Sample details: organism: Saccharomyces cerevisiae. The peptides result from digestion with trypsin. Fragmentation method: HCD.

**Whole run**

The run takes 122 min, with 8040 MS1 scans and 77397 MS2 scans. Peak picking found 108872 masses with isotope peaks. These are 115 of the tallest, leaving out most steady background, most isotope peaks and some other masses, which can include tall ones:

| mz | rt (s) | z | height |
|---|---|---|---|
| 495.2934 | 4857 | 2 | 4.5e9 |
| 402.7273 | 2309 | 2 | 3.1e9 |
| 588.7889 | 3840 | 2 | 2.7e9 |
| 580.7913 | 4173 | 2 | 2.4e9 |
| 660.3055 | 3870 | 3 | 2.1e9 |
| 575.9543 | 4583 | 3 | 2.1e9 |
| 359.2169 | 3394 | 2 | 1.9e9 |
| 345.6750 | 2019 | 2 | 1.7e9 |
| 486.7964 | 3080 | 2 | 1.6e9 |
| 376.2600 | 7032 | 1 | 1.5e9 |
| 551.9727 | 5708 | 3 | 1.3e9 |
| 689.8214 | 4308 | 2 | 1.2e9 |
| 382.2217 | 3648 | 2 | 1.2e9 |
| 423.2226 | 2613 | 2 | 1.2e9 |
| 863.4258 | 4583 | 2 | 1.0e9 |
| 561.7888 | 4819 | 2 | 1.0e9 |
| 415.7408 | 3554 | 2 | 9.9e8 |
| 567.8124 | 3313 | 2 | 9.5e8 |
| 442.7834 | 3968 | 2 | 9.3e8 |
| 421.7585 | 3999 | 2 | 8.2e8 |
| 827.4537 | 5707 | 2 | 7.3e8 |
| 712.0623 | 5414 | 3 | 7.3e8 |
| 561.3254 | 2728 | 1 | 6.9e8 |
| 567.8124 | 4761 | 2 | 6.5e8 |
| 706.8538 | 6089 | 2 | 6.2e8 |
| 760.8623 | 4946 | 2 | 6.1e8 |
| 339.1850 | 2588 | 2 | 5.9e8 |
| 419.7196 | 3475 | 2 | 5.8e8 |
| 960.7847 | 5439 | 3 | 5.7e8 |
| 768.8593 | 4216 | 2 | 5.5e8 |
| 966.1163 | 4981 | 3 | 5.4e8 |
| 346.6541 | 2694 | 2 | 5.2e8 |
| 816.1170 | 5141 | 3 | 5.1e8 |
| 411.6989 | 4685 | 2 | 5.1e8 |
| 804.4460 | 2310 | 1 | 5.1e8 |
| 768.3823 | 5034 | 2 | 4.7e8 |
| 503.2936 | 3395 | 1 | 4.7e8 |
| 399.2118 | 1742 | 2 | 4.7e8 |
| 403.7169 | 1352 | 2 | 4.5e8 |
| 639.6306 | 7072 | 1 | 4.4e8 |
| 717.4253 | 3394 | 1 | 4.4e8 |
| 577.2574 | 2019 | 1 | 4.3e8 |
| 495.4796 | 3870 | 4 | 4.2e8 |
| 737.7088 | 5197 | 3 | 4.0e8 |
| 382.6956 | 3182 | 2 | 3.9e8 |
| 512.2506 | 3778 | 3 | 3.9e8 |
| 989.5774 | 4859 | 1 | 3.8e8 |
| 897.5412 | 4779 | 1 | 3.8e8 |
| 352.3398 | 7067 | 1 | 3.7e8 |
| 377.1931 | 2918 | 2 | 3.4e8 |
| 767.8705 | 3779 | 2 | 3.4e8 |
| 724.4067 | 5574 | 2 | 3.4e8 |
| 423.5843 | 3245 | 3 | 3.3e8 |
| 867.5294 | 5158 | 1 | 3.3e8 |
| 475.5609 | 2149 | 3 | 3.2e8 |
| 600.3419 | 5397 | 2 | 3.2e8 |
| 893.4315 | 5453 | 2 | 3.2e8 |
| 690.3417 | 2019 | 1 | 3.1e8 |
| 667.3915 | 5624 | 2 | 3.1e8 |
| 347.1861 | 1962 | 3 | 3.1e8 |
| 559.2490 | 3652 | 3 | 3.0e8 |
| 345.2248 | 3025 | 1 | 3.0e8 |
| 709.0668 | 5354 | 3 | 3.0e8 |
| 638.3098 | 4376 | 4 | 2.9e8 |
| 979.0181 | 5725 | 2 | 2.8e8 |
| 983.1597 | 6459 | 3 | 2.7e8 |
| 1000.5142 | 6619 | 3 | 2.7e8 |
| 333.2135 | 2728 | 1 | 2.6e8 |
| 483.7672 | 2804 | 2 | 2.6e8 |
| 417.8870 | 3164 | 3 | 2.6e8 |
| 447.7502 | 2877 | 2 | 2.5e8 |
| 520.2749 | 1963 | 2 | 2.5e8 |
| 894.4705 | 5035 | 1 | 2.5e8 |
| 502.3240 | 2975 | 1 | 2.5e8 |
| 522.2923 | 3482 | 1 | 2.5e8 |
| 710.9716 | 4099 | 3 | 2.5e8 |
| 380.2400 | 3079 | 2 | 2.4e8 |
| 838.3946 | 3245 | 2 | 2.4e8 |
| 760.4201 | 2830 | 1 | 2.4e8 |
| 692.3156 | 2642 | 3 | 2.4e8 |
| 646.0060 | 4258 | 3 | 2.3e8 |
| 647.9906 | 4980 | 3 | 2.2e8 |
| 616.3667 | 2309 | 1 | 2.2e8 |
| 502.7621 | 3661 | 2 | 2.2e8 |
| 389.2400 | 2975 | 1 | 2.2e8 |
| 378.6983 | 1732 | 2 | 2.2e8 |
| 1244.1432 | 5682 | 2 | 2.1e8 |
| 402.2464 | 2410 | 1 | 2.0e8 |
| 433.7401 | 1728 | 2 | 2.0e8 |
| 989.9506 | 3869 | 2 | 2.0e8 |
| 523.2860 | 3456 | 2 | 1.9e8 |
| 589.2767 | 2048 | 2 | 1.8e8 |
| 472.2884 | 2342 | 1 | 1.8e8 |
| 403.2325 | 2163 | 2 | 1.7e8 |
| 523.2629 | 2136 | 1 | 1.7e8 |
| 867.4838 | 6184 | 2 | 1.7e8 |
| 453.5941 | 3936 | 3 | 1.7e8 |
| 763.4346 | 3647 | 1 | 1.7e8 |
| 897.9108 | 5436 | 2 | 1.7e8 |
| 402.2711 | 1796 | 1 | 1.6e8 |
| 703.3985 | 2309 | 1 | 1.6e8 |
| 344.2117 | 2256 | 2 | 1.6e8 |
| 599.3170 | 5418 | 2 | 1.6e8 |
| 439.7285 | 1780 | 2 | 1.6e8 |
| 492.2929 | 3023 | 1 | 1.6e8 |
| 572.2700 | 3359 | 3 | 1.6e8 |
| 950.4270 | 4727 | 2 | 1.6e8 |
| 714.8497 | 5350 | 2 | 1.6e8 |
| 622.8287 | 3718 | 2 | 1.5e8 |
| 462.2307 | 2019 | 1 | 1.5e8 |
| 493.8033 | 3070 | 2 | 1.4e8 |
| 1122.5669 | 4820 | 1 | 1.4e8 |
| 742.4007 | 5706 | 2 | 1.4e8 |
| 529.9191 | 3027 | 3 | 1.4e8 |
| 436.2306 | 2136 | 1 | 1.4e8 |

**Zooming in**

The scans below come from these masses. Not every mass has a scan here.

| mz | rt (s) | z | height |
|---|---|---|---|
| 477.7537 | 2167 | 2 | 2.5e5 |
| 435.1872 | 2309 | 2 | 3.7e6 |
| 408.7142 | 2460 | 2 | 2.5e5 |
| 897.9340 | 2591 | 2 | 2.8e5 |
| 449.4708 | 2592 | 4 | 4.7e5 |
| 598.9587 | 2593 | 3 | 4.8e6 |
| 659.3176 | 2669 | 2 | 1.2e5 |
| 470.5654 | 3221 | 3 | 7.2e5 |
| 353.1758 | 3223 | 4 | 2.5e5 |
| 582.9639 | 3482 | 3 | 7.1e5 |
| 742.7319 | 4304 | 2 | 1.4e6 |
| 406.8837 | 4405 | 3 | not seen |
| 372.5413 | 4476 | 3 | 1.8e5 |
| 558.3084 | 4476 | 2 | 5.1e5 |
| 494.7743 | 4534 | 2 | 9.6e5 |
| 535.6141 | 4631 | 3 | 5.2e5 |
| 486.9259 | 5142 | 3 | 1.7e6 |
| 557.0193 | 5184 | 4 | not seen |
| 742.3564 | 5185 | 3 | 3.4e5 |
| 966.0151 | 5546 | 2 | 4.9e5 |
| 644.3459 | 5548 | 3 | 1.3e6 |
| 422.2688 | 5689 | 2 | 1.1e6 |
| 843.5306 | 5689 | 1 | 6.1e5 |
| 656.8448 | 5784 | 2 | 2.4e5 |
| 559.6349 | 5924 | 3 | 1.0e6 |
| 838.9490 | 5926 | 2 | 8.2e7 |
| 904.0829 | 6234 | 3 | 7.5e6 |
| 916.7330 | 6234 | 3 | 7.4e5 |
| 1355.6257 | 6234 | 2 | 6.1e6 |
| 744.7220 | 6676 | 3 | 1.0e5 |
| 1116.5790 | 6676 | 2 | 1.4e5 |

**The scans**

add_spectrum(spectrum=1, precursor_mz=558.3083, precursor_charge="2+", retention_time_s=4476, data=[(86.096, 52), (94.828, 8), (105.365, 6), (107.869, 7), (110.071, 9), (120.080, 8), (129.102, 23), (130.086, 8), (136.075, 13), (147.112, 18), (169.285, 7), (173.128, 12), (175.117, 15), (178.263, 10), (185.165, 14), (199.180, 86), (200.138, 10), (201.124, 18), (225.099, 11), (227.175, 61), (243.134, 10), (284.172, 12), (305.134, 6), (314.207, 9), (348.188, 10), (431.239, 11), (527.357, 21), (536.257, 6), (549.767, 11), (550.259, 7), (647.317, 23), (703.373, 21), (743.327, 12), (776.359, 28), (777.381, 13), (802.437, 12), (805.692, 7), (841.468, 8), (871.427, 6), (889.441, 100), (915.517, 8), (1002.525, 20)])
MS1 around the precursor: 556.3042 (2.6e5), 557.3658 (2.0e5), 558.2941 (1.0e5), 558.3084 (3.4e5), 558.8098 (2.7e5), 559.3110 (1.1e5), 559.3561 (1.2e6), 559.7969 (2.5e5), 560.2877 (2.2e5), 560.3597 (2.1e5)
Interpretation: ILLETDFHK (almost certain, 99%)
Matched peaks:
147.11  y(1)
284.17  y(2)
431.24  y(3)
647.32  y(5)
776.36  y(6)
889.44  y(7)
1002.53  y(8)
227.18  b(2)
129.10  y(1)-H2O
130.09  y(1)-NH3
871.43  y(7)-H2O
199.18  a(2)
243.13  int LE
86.10  Imm-L/I
110.07  Imm-H
120.08  Imm-F

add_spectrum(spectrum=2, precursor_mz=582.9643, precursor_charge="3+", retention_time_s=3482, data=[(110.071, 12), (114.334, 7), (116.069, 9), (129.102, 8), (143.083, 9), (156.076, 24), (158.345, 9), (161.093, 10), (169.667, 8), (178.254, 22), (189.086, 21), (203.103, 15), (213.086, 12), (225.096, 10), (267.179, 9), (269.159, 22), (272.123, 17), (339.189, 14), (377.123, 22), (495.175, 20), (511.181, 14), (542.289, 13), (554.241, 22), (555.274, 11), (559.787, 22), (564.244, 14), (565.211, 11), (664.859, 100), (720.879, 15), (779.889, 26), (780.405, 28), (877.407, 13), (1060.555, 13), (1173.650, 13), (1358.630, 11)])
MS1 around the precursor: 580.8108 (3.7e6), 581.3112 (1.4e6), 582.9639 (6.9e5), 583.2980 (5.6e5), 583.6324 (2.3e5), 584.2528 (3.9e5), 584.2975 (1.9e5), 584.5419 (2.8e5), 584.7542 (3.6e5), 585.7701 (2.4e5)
Interpretation: STTEPIQLNNKHDLH (highly likely, 90%)
Matched peaks:
156.08  y(1)
269.16  y(2)
559.79  y(9)^2
664.86  y(11)^2
779.89  y(13)^2
189.09  b(2)
272.12  b(3)-H2O
161.09  a(2)
203.10  int TT
110.07  Imm-H

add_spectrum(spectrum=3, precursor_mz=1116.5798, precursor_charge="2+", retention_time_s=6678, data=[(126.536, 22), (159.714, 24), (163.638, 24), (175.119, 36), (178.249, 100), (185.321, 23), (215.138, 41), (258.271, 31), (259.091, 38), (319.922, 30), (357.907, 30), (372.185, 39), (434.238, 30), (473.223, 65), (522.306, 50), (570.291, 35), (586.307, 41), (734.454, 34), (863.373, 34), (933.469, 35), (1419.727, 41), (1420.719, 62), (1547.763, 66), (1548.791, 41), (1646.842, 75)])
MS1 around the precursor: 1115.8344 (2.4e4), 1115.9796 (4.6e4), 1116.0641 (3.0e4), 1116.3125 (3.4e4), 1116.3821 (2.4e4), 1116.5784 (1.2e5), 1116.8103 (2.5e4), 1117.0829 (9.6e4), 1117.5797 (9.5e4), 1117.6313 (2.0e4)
Interpretation: TLEEIVQNAENAADLVAYIR (highly likely, 90%)
Matched peaks:
175.12  y(1)
522.31  y(4)
734.45  y(6)
1419.73  y(13)
1547.76  y(14)
1646.84  y(15)
215.14  b(2)
473.22  b(4)
586.31  b(5)
434.24  y(3)-NH3
259.09  int EE
1420.72  y(13) isotope

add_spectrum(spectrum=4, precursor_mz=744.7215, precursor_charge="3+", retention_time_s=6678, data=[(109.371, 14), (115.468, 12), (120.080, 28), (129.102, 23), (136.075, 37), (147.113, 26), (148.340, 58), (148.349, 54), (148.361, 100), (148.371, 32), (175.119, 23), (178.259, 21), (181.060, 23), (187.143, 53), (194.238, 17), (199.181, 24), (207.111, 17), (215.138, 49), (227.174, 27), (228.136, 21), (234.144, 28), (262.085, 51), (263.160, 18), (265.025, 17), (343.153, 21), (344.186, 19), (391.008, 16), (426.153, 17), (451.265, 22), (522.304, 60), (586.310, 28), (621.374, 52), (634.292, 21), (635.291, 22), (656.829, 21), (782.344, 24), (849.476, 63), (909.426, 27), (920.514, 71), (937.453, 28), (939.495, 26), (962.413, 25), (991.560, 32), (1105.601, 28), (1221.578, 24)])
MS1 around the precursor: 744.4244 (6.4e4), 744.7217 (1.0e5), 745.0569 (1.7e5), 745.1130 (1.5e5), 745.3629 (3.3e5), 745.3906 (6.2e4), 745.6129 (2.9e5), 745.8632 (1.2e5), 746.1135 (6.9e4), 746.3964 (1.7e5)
The same neutral mass as scan 3, in a different charge state and at about the same time. Shared peaks include that scan's b(2), b(5), y(1) and y(4).
Interpretation: TLEEIVQNAENAADLVAYIR (almost certain, 99%)
Matched peaks:
175.12  y(1)
451.27  y(3)
522.30  y(4)
621.37  y(5)
849.48  y(7)
920.51  y(8)
991.56  y(9)
1105.60  y(10)
215.14  b(2)
344.19  b(3)
586.31  b(5)
187.14  a(2)
136.08  Imm-Y

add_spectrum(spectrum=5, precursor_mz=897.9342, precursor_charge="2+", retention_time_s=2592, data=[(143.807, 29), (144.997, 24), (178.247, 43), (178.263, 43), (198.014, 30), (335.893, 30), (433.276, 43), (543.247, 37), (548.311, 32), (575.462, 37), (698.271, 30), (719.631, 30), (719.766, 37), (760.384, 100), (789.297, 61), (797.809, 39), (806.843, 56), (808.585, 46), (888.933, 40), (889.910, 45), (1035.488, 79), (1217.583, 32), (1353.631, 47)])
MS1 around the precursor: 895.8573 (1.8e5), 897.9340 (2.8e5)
Interpretation: SPSVAHNENVPDDSKAK (highly likely, 90%)
Matched peaks:
433.28  y(4)
548.31  y(5)
760.38  y(7)
1353.63  y(12)
1035.49  b(10)
888.93  precursor-H2O^2

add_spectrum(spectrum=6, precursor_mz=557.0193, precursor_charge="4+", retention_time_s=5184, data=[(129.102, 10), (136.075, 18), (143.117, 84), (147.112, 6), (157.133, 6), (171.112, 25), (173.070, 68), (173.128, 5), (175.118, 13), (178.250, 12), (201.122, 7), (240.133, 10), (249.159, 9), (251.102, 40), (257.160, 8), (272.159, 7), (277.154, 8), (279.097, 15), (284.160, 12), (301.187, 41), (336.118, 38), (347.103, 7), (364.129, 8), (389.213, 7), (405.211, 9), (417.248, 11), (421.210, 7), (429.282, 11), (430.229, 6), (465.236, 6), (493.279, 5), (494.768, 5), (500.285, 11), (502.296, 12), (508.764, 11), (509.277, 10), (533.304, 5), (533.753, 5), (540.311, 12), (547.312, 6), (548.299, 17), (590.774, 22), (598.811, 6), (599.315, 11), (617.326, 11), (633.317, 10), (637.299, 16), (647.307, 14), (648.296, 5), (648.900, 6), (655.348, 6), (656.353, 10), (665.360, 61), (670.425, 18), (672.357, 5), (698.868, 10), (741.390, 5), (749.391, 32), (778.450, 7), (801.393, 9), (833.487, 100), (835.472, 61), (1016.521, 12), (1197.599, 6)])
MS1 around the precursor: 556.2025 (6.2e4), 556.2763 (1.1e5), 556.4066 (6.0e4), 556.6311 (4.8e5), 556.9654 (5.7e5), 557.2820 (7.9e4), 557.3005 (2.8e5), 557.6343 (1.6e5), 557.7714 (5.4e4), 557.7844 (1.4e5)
Interpretation: SIEHYALHDNIMEEIEGPK (almost certain, 99%)
Matched peaks:
147.11  y(1)
301.19  y(3)
430.23  y(4)
272.16  y(5)^2
672.36  y(6)
801.39  y(7)
201.12  b(2)
533.75  b(9)^2
590.77  b(10)^2
647.31  b(11)^2
129.10  y(1)-H2O
284.16  y(3)-NH3
173.13  a(2)
136.08  Imm-Y

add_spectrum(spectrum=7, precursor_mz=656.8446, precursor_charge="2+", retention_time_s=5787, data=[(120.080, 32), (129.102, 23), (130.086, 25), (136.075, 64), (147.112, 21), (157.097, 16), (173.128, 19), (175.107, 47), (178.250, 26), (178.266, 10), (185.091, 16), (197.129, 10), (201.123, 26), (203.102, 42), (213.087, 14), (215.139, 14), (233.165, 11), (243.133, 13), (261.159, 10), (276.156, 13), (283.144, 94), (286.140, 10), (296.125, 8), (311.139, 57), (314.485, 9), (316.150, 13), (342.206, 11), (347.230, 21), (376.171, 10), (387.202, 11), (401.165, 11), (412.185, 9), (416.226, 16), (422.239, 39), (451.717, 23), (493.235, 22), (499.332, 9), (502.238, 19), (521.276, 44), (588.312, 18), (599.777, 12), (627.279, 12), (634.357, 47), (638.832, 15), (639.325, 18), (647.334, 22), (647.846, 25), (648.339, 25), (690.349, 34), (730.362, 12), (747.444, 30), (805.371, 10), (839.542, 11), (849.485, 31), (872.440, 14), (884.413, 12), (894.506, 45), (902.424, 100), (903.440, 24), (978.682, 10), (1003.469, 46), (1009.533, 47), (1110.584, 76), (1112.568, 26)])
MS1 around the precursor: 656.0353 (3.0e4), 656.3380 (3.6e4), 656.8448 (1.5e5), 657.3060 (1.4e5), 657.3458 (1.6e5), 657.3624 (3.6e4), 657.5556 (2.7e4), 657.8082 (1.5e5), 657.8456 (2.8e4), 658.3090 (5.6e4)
Interpretation: TTTDFLLC[+71.0371]SLK (highly likely, 90%)
Matched peaks:
147.11  y(1)
347.23  y(3)
521.28  y(4)
634.36  y(5)
747.44  y(6)
894.51  y(7)
1009.53  y(8)
1110.58  y(9)
203.10  b(2)
129.10  y(1)-H2O
130.09  y(1)-NH3
185.09  b(2)-H2O
286.14  b(3)-H2O
401.17  b(4)-H2O
175.11  a(2)
276.16  a(3)
647.85  precursor-H2O^2
120.08  Imm-F

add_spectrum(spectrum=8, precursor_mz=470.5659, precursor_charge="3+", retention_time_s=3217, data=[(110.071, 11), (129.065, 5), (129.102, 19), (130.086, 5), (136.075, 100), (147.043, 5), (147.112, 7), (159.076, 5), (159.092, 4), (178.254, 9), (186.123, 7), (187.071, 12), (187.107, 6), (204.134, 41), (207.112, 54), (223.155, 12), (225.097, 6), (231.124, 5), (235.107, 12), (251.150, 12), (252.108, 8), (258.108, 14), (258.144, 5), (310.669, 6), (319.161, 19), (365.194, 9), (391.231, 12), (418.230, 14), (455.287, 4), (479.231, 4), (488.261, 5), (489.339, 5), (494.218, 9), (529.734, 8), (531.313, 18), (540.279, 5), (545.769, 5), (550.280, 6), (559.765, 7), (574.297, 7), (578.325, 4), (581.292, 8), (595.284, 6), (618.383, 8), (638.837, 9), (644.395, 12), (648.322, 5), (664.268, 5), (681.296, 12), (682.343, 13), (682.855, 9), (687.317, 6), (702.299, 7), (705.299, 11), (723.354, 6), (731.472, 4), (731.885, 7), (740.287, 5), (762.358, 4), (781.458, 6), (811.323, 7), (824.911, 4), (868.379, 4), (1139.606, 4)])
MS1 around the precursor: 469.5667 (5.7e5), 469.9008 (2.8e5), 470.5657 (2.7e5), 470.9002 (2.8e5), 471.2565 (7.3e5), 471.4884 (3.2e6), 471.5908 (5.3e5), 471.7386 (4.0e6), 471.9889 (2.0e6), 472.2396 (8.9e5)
Interpretation: GGHIPWNDEKEK (highly likely, 90%)
Matched peaks:
147.11  y(1)
252.11  b(3)
365.19  b(4)
648.32  b(6)
762.36  b(7)
129.10  y(1)-H2O
130.09  y(1)-NH3
258.14  y(2)-H2O
110.07  Imm-H
159.09  Imm-W

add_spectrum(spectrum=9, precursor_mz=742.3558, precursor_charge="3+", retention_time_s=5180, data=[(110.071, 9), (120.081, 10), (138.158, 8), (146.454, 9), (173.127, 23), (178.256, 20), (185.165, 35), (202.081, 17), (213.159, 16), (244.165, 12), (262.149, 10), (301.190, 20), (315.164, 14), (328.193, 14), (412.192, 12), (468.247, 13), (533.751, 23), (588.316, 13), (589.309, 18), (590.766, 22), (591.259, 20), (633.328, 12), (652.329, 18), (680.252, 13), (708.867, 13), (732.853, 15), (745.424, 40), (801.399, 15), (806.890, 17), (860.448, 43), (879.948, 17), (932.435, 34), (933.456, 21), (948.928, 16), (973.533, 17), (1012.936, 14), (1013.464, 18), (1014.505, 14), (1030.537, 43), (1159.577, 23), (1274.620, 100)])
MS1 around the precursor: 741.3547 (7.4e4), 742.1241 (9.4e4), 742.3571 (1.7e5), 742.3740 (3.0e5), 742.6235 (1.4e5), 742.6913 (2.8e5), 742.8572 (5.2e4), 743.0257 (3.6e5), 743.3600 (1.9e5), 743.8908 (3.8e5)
The same neutral mass as scan 6, at another charge and at about the same time. Shared peaks include scan 6's b(9)^2, b(10)^2, y(3) and y(7).
Interpretation: SIEHYALHDNIMEEIEGPK (highly likely, 85%) or other (less likely, 15%)
Matched peaks:
244.17  y(2)
301.19  y(3)
801.40  y(7)
932.44  y(8)
1159.58  y(10)
533.75  b(9)^2
590.77  b(10)^2
933.46  b(8)-H2O
173.13  a(2)
110.07  Imm-H

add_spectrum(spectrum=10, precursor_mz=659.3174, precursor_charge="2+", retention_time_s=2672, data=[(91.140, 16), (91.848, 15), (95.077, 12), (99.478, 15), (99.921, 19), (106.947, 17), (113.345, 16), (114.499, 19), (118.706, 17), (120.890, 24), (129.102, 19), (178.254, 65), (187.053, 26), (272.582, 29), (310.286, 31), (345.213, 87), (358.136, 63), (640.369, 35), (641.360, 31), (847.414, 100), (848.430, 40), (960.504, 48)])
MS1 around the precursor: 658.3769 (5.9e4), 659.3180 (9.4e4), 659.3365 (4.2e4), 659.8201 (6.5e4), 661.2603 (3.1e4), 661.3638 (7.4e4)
Interpretation: (+42.01)-NNSIITDDEVR (about even, 60%) or other (about even, 40%)
Matched peaks:
847.41  y(7)
960.50  y(8)
358.14  b(3)

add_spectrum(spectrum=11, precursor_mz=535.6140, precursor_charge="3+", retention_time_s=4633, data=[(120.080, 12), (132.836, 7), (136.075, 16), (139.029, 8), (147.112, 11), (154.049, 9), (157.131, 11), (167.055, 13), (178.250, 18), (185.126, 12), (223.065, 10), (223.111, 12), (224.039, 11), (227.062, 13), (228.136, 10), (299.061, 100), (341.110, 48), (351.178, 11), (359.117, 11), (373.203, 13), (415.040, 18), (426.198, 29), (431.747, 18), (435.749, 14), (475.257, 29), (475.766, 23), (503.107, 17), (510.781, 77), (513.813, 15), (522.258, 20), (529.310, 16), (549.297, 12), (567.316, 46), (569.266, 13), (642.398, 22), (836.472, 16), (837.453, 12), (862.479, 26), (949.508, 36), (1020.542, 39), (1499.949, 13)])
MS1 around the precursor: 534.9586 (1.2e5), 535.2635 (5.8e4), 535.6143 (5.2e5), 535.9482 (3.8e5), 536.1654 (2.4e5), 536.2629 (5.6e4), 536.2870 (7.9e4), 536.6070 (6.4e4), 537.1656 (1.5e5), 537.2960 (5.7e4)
Interpretation: EDNLIASGYLRPEK (more likely than not, 75%) or other (less likely, 25%)
Matched peaks:
147.11  y(1)
373.20  y(3)
529.31  y(4)
642.40  y(5)
862.48  y(7)
431.75  y(7)^2
949.51  y(8)
475.26  y(8)^2
1020.54  y(9)
510.78  y(9)^2
567.32  y(10)^2
359.12  b(3)
227.06  b(2)-H2O
341.11  b(3)-H2O
136.08  Imm-Y

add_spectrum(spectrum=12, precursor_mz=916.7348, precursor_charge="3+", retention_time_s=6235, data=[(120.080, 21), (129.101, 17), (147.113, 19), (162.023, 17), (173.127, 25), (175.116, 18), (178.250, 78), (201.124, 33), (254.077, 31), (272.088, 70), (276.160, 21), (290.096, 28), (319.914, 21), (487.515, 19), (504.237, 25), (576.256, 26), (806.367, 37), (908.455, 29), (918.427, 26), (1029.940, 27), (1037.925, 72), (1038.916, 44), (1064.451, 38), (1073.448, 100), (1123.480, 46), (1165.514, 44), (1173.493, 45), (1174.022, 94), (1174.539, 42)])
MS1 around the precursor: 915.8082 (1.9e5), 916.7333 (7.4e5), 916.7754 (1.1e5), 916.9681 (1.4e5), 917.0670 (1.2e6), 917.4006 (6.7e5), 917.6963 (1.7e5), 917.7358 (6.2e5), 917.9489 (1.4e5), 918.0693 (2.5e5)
Interpretation: DSSITVAGSSGLSENEIEQMVNDAEK and a potassium ion in place of a proton (+37.956 Da), position not fixed by the fragments (about even, 40%) or other (about even, 60%)
Matched peaks:
147.11  y(1)
276.16  y(2)
576.26  y(5)
806.37  y(7)
1037.93  y(19)^2
1073.45  y(20)^2
1173.49  y(22)^2
290.10  b(3)
504.24  b(5)
129.10  y(1)-H2O
1064.45  y(20)-H2O^2
272.09  b(3)-H2O
173.13  int SI-CO
201.12  int SI

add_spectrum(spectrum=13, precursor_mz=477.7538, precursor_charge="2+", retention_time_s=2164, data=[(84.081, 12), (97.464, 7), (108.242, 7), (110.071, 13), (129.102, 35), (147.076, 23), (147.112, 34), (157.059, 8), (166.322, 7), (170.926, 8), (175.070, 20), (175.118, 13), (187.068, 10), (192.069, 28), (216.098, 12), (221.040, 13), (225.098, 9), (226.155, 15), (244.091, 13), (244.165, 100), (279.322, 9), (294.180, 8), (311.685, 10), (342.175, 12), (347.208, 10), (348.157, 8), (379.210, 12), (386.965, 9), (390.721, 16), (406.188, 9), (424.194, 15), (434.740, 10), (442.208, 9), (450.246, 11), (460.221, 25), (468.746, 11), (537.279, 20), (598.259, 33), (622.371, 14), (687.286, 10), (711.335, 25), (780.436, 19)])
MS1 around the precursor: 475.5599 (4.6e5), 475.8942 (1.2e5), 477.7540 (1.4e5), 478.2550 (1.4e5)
Interpretation: SSSAHQIPK (almost certain, 99%)
Matched peaks:
147.11  y(1)
244.17  y(2)
622.37  y(5)
311.69  y(5)^2
347.21  y(6)^2
780.44  y(7)
390.72  y(7)^2
175.07  b(2)
598.26  b(6)
711.34  b(7)
129.10  y(1)-H2O
226.16  y(2)-H2O
157.06  b(2)-H2O
244.09  b(3)-H2O
147.08  a(2)
468.75  precursor-H2O^2
379.21  int HQI
424.19  int SAHQ
450.25  int AHQI
84.08  Imm-K-NH3
110.07  Imm-H

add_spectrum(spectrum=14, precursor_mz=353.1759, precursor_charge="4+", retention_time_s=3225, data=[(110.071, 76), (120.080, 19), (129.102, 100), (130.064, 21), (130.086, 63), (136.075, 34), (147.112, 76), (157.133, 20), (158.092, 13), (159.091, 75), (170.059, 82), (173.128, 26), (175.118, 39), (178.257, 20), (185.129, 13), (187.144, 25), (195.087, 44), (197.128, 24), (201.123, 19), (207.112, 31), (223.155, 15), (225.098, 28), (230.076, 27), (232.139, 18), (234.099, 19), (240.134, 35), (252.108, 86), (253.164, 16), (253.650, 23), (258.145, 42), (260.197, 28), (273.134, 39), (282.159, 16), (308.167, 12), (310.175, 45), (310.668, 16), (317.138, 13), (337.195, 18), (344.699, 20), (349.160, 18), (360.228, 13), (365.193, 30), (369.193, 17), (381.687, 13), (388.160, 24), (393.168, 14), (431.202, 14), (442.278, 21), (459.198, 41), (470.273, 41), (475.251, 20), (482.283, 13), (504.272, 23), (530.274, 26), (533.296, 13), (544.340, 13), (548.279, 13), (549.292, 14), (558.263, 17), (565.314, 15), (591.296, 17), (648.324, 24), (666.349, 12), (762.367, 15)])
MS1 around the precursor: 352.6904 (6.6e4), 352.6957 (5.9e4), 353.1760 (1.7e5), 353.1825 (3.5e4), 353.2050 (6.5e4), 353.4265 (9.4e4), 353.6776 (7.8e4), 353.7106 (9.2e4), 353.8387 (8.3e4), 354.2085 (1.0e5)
The same neutral mass as scan 8, at another charge and at about the same time. Recurring here: that scan's b(3), b(4), b(6), b(7) and y(1).
Interpretation: GGHIPWNDEKEK (almost certain, 99%)
Matched peaks:
147.11  y(1)
533.30  y(4)
252.11  b(3)
365.19  b(4)
648.32  b(6)
762.37  b(7)
381.69  b(7)^2
129.10  y(1)-H2O
130.09  y(1)-NH3
258.15  y(2)-H2O
234.10  b(3)-H2O
337.20  a(4)
110.07  Imm-H
159.09  Imm-W

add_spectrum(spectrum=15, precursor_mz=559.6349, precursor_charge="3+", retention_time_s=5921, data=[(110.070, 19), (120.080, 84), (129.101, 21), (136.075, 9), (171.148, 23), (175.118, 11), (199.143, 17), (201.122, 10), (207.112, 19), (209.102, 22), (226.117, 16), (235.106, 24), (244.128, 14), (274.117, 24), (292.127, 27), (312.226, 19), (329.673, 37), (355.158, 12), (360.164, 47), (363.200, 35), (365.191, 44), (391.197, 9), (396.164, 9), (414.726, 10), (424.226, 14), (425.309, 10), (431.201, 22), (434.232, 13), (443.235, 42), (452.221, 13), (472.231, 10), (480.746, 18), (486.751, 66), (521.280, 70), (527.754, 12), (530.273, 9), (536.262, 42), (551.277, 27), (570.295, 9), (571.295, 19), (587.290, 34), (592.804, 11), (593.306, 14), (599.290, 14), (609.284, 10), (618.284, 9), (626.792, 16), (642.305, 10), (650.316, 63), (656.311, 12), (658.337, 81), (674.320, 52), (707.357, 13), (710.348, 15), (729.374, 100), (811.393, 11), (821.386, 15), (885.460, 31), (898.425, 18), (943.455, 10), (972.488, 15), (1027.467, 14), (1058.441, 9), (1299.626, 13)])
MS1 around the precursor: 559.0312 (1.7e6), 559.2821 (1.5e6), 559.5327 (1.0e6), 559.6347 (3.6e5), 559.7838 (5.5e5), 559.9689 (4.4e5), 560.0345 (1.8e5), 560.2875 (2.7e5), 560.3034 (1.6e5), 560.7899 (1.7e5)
Interpretation: VVLLPQESTFETWK (almost certain, 99%)
Matched peaks:
434.23  y(3)
710.35  y(5)
811.39  y(6)
898.43  y(7)
1027.47  y(8)
626.79  y(10)^2
199.14  b(2)
312.23  b(3)
425.31  b(4)
129.10  y(1)-H2O
618.28  y(10)-NH3^2
171.15  a(2)
120.08  Imm-F

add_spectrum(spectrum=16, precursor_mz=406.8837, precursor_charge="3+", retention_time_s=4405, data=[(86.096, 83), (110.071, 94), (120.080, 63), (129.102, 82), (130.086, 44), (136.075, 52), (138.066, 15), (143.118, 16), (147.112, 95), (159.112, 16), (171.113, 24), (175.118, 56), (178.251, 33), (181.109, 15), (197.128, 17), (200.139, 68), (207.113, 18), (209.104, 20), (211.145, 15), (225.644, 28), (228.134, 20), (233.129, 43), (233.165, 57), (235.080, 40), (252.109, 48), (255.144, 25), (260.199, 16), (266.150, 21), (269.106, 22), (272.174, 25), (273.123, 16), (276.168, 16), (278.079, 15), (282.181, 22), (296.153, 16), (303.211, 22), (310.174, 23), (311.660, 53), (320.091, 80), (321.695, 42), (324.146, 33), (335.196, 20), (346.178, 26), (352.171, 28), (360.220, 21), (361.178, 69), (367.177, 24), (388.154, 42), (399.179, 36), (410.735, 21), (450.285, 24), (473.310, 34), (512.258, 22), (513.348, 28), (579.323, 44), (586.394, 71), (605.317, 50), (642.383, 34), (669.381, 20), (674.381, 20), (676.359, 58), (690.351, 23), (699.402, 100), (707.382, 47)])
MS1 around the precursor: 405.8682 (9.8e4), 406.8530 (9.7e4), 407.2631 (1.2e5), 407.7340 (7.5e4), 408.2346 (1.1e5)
Interpretation: NHFIQEFKR (almost certain, 99%)
Matched peaks:
175.12  y(1)
303.21  y(2)
450.29  y(3)
225.64  y(3)^2
579.32  y(4)
707.38  y(5)
410.74  y(6)^2
252.11  b(2)
399.18  b(3)
512.26  b(4)
690.35  y(5)-NH3
235.08  b(2)-NH3
311.66  b(5)-H2O^2
86.10  Imm-L/I
110.07  Imm-H
120.08  Imm-F

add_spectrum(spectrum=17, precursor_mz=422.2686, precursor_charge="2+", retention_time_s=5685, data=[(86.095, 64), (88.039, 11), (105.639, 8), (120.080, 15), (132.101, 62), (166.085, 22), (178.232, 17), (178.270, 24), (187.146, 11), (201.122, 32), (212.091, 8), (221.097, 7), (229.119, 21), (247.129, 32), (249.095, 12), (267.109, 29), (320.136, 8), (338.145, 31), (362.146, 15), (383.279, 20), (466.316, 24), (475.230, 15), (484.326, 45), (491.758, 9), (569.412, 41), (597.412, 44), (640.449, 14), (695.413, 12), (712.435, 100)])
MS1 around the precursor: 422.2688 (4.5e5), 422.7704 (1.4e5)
Interpretation: RILTLDL (highly likely, 95%)
Matched peaks:
132.10  y(1)
247.13  y(2)
383.28  b(3)
484.33  b(4)
597.41  b(5)
712.44  b(6)
229.12  y(2)-H2O
466.32  b(4)-H2O
695.41  b(6)-NH3
569.41  a(5)
86.10  Imm-L/I
88.04  Imm-D

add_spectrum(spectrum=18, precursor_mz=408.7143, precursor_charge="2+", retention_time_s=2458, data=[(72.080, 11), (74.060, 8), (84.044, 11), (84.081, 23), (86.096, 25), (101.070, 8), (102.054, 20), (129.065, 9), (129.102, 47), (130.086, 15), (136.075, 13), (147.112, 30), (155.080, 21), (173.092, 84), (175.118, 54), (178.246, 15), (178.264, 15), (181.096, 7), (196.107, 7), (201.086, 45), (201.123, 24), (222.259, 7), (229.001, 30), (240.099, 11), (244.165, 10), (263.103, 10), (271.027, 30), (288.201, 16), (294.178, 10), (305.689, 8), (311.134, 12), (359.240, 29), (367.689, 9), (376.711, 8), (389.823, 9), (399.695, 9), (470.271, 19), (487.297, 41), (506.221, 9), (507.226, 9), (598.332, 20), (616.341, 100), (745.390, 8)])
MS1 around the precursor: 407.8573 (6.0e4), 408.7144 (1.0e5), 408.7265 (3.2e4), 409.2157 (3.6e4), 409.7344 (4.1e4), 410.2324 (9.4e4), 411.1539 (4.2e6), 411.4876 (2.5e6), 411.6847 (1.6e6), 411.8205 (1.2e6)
Interpretation: AEEQAIR (highly likely, 95%)
Matched peaks:
175.12  y(1)
288.20  y(2)
359.24  y(3)
487.30  y(4)
616.34  y(5)
745.39  y(6)
201.09  b(2)
470.27  y(4)-NH3
598.33  y(5)-H2O
173.09  a(2)
84.04  Imm-E-H2O
86.10  Imm-L/I
101.07  Imm-Q
102.05  Imm-E

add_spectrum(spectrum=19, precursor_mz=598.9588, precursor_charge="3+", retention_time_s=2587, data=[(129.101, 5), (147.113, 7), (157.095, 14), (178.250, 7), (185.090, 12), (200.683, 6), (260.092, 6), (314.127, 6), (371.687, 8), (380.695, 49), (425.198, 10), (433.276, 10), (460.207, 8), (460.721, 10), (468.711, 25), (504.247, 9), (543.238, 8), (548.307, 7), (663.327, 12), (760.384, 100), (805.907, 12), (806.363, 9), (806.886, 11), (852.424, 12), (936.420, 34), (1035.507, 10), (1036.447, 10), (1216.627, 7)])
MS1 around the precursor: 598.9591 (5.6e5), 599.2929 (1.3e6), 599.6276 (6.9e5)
The same neutral mass as scan 5, at another charge and at about the same time. Shared peaks include that scan's y(4), y(5) and y(7).
Interpretation: SPSVAHNENVPDDSKAK (highly likely, 90%)
Matched peaks:
147.11  y(1)
433.28  y(4)
548.31  y(5)
663.33  y(6)
760.38  y(7)
380.70  y(7)^2
805.91  y(15)^2
185.09  b(2)
936.42  b(9)
468.71  b(9)^2
129.10  y(1)-H2O
371.69  y(7)-H2O^2
460.21  b(9)-NH3^2
157.10  a(2)
543.24  int PDDSK

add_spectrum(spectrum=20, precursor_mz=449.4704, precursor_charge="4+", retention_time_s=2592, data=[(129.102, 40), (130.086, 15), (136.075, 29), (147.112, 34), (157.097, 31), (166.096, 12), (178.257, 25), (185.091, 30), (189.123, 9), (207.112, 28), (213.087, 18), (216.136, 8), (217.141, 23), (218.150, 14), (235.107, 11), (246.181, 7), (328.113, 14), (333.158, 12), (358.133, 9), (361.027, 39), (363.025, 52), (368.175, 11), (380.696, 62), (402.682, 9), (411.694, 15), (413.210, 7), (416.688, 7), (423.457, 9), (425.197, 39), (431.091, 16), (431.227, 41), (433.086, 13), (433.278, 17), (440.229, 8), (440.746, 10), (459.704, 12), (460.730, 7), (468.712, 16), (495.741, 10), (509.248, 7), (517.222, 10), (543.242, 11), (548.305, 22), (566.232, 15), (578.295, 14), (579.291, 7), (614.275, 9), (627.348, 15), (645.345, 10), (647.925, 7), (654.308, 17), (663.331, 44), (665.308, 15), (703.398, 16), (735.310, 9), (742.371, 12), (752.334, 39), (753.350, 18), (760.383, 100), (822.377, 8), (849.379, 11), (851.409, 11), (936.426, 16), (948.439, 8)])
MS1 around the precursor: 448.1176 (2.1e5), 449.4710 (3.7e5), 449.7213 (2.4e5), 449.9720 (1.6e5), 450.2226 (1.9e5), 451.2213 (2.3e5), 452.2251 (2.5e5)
Same neutral mass as scan 5, in a different charge state and at about the same time. Shared peaks include that scan's y(4), y(5) and y(7).
Interpretation: SPSVAHNENVPDDSKAK (almost certain, 99%)
Matched peaks:
147.11  y(1)
218.15  y(2)
433.28  y(4)
217.14  y(4)^2
548.31  y(5)
663.33  y(6)
760.38  y(7)
380.70  y(7)^2
185.09  b(2)
579.29  b(6)
822.38  b(8)
411.69  b(8)^2
936.43  b(9)
468.71  b(9)^2
129.10  y(1)-H2O
130.09  y(1)-NH3
742.37  y(7)-H2O
402.68  b(8)-H2O^2
459.70  b(9)-H2O^2
509.25  b(10)-H2O^2
157.10  a(2)
213.09  int PD
216.14  int SK
328.11  int PDD
543.24  int PDDSK
614.28  int PDDSKA

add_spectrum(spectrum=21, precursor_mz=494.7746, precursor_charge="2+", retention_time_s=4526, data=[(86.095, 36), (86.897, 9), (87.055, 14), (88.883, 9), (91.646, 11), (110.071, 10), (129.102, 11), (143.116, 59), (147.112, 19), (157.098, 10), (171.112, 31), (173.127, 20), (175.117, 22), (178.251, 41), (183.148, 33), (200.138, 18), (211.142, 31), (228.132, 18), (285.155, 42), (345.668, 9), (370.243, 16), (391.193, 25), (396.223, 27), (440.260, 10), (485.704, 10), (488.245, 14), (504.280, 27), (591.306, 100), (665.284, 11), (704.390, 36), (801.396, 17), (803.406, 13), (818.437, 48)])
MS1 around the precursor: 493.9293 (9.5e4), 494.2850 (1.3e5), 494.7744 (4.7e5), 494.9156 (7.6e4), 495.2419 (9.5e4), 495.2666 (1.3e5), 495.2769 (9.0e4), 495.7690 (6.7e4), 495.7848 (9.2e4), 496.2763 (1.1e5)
Interpretation: GLNLSISER (almost certain, 99%)
Matched peaks:
175.12  y(1)
391.19  y(3)
504.28  y(4)
591.31  y(5)
704.39  y(6)
818.44  y(7)
171.11  b(2)
285.16  b(3)
801.40  y(7)-NH3
143.12  a(2)
200.14  int LN-CO
228.13  int LN
86.10  Imm-L/I
87.06  Imm-N

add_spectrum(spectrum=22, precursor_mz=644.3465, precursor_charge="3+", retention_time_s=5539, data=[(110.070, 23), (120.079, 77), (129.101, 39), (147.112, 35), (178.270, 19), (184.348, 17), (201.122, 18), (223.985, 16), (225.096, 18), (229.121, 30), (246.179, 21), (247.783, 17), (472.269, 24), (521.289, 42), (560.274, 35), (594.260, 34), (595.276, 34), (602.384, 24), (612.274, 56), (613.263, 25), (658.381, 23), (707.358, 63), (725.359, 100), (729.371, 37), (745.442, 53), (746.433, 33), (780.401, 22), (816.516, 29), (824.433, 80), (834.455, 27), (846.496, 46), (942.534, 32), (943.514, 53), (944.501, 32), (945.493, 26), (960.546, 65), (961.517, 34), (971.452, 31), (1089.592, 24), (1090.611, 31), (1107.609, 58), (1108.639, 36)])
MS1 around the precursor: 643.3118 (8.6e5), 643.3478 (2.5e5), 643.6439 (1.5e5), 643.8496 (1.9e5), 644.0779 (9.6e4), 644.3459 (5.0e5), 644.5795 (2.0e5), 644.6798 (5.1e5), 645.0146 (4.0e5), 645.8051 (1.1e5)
Interpretation: SHATQSLVFNTSDILAVK (almost certain, 99%)
Matched peaks:
147.11  y(1)
246.18  y(2)
745.44  y(7)
846.50  y(8)
960.55  y(9)
1107.61  y(10)
225.10  b(2)
612.27  b(6)
725.36  b(7)
824.43  b(8)
129.10  y(1)-H2O
942.53  y(9)-H2O
943.51  y(9)-NH3
1089.59  y(10)-H2O
594.26  b(6)-H2O
707.36  b(7)-H2O
201.12  int SL
229.12  int DI
110.07  Imm-H
120.08  Imm-F

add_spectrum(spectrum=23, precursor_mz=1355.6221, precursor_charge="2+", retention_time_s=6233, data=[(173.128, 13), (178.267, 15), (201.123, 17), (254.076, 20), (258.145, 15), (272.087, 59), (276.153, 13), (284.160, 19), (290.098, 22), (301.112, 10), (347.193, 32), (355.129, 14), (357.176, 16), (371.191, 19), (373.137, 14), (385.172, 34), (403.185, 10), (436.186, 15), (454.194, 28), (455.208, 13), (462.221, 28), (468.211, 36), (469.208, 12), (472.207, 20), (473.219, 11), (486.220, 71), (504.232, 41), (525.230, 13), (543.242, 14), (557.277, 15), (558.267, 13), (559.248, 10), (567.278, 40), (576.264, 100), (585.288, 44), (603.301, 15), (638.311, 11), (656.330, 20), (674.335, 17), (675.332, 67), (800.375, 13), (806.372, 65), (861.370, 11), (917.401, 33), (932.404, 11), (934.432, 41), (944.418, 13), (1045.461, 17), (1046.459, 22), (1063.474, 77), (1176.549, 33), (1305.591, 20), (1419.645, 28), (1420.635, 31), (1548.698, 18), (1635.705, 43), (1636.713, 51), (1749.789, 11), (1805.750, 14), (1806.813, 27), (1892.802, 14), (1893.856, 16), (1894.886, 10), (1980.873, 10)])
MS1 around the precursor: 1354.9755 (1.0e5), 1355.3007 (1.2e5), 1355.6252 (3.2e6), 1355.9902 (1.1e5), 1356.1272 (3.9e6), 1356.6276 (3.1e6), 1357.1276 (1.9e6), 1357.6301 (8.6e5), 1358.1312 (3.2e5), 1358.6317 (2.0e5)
Interpretation: DSSITVAGSSGLSENEIEQMVNDAEK (almost certain, 99%)
Matched peaks:
276.15  y(2)
347.19  y(3)
462.22  y(4)
576.26  y(5)
675.33  y(6)
806.37  y(7)
934.43  y(8)
1063.47  y(9)
1176.55  y(10)
1305.59  y(11)
1419.65  y(12)
1548.70  y(13)
1635.71  y(14)
290.10  b(3)
403.19  b(4)
504.23  b(5)
603.30  b(6)
674.34  b(7)
258.15  y(2)-H2O
917.40  y(8)-NH3
1045.46  y(9)-H2O
1046.46  y(9)-NH3
272.09  b(3)-H2O
385.17  b(4)-H2O
486.22  b(5)-H2O
585.29  b(6)-H2O
656.33  b(7)-H2O
800.38  b(9)-H2O
173.13  int SI-CO
201.12  int SI
301.11  int NDA
357.18  int NEI
371.19  int IEQ
373.14  int ENE
473.22  int QMVN
1636.71  y(14) isotope

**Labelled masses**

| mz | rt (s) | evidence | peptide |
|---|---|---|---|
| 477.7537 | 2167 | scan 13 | SSSAHQIPK |
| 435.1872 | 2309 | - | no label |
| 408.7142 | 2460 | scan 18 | AEEQAIR |
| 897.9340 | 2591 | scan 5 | SPSVAHNENVPDDSKAK |
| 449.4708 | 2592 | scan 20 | SPSVAHNENVPDDSKAK |
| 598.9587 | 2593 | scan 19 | SPSVAHNENVPDDSKAK |
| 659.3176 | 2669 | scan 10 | (+42.01)-NNSIITDDEVR (uncertain) |
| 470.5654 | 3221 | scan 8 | GGHIPWNDEKEK |
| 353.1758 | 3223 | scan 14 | GGHIPWNDEKEK |
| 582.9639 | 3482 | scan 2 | STTEPIQLNNKHDLH |
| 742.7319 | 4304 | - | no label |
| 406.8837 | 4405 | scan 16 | NHFIQEFKR |
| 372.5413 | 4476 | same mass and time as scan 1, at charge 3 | ILLETDFHK |
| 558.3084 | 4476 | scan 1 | ILLETDFHK |
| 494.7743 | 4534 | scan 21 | GLNLSISER |
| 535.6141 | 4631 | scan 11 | EDNLIASGYLRPEK (uncertain) |
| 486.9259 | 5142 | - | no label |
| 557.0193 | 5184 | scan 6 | SIEHYALHDNIMEEIEGPK |
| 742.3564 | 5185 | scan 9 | SIEHYALHDNIMEEIEGPK |
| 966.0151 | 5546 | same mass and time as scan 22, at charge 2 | SHATQSLVFNTSDILAVK |
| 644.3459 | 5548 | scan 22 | SHATQSLVFNTSDILAVK |
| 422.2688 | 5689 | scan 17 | RILTLDL |
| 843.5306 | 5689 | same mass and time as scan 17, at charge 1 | RILTLDL |
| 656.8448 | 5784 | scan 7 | TTTDFLLC[+71.0371]SLK |
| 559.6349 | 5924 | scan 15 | VVLLPQESTFETWK |
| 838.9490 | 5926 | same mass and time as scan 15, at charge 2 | VVLLPQESTFETWK |
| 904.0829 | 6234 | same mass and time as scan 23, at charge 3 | DSSITVAGSSGLSENEIEQMVNDAEK |
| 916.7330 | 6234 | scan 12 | DSSITVAGSSGLSENEIEQMVNDAEK with a potassium ion in place of a proton (+37.956 Da) (unlocalised) (only a guess) |
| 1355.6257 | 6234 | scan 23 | DSSITVAGSSGLSENEIEQMVNDAEK |
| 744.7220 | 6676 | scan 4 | TLEEIVQNAENAADLVAYIR |
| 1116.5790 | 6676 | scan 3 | TLEEIVQNAENAADLVAYIR |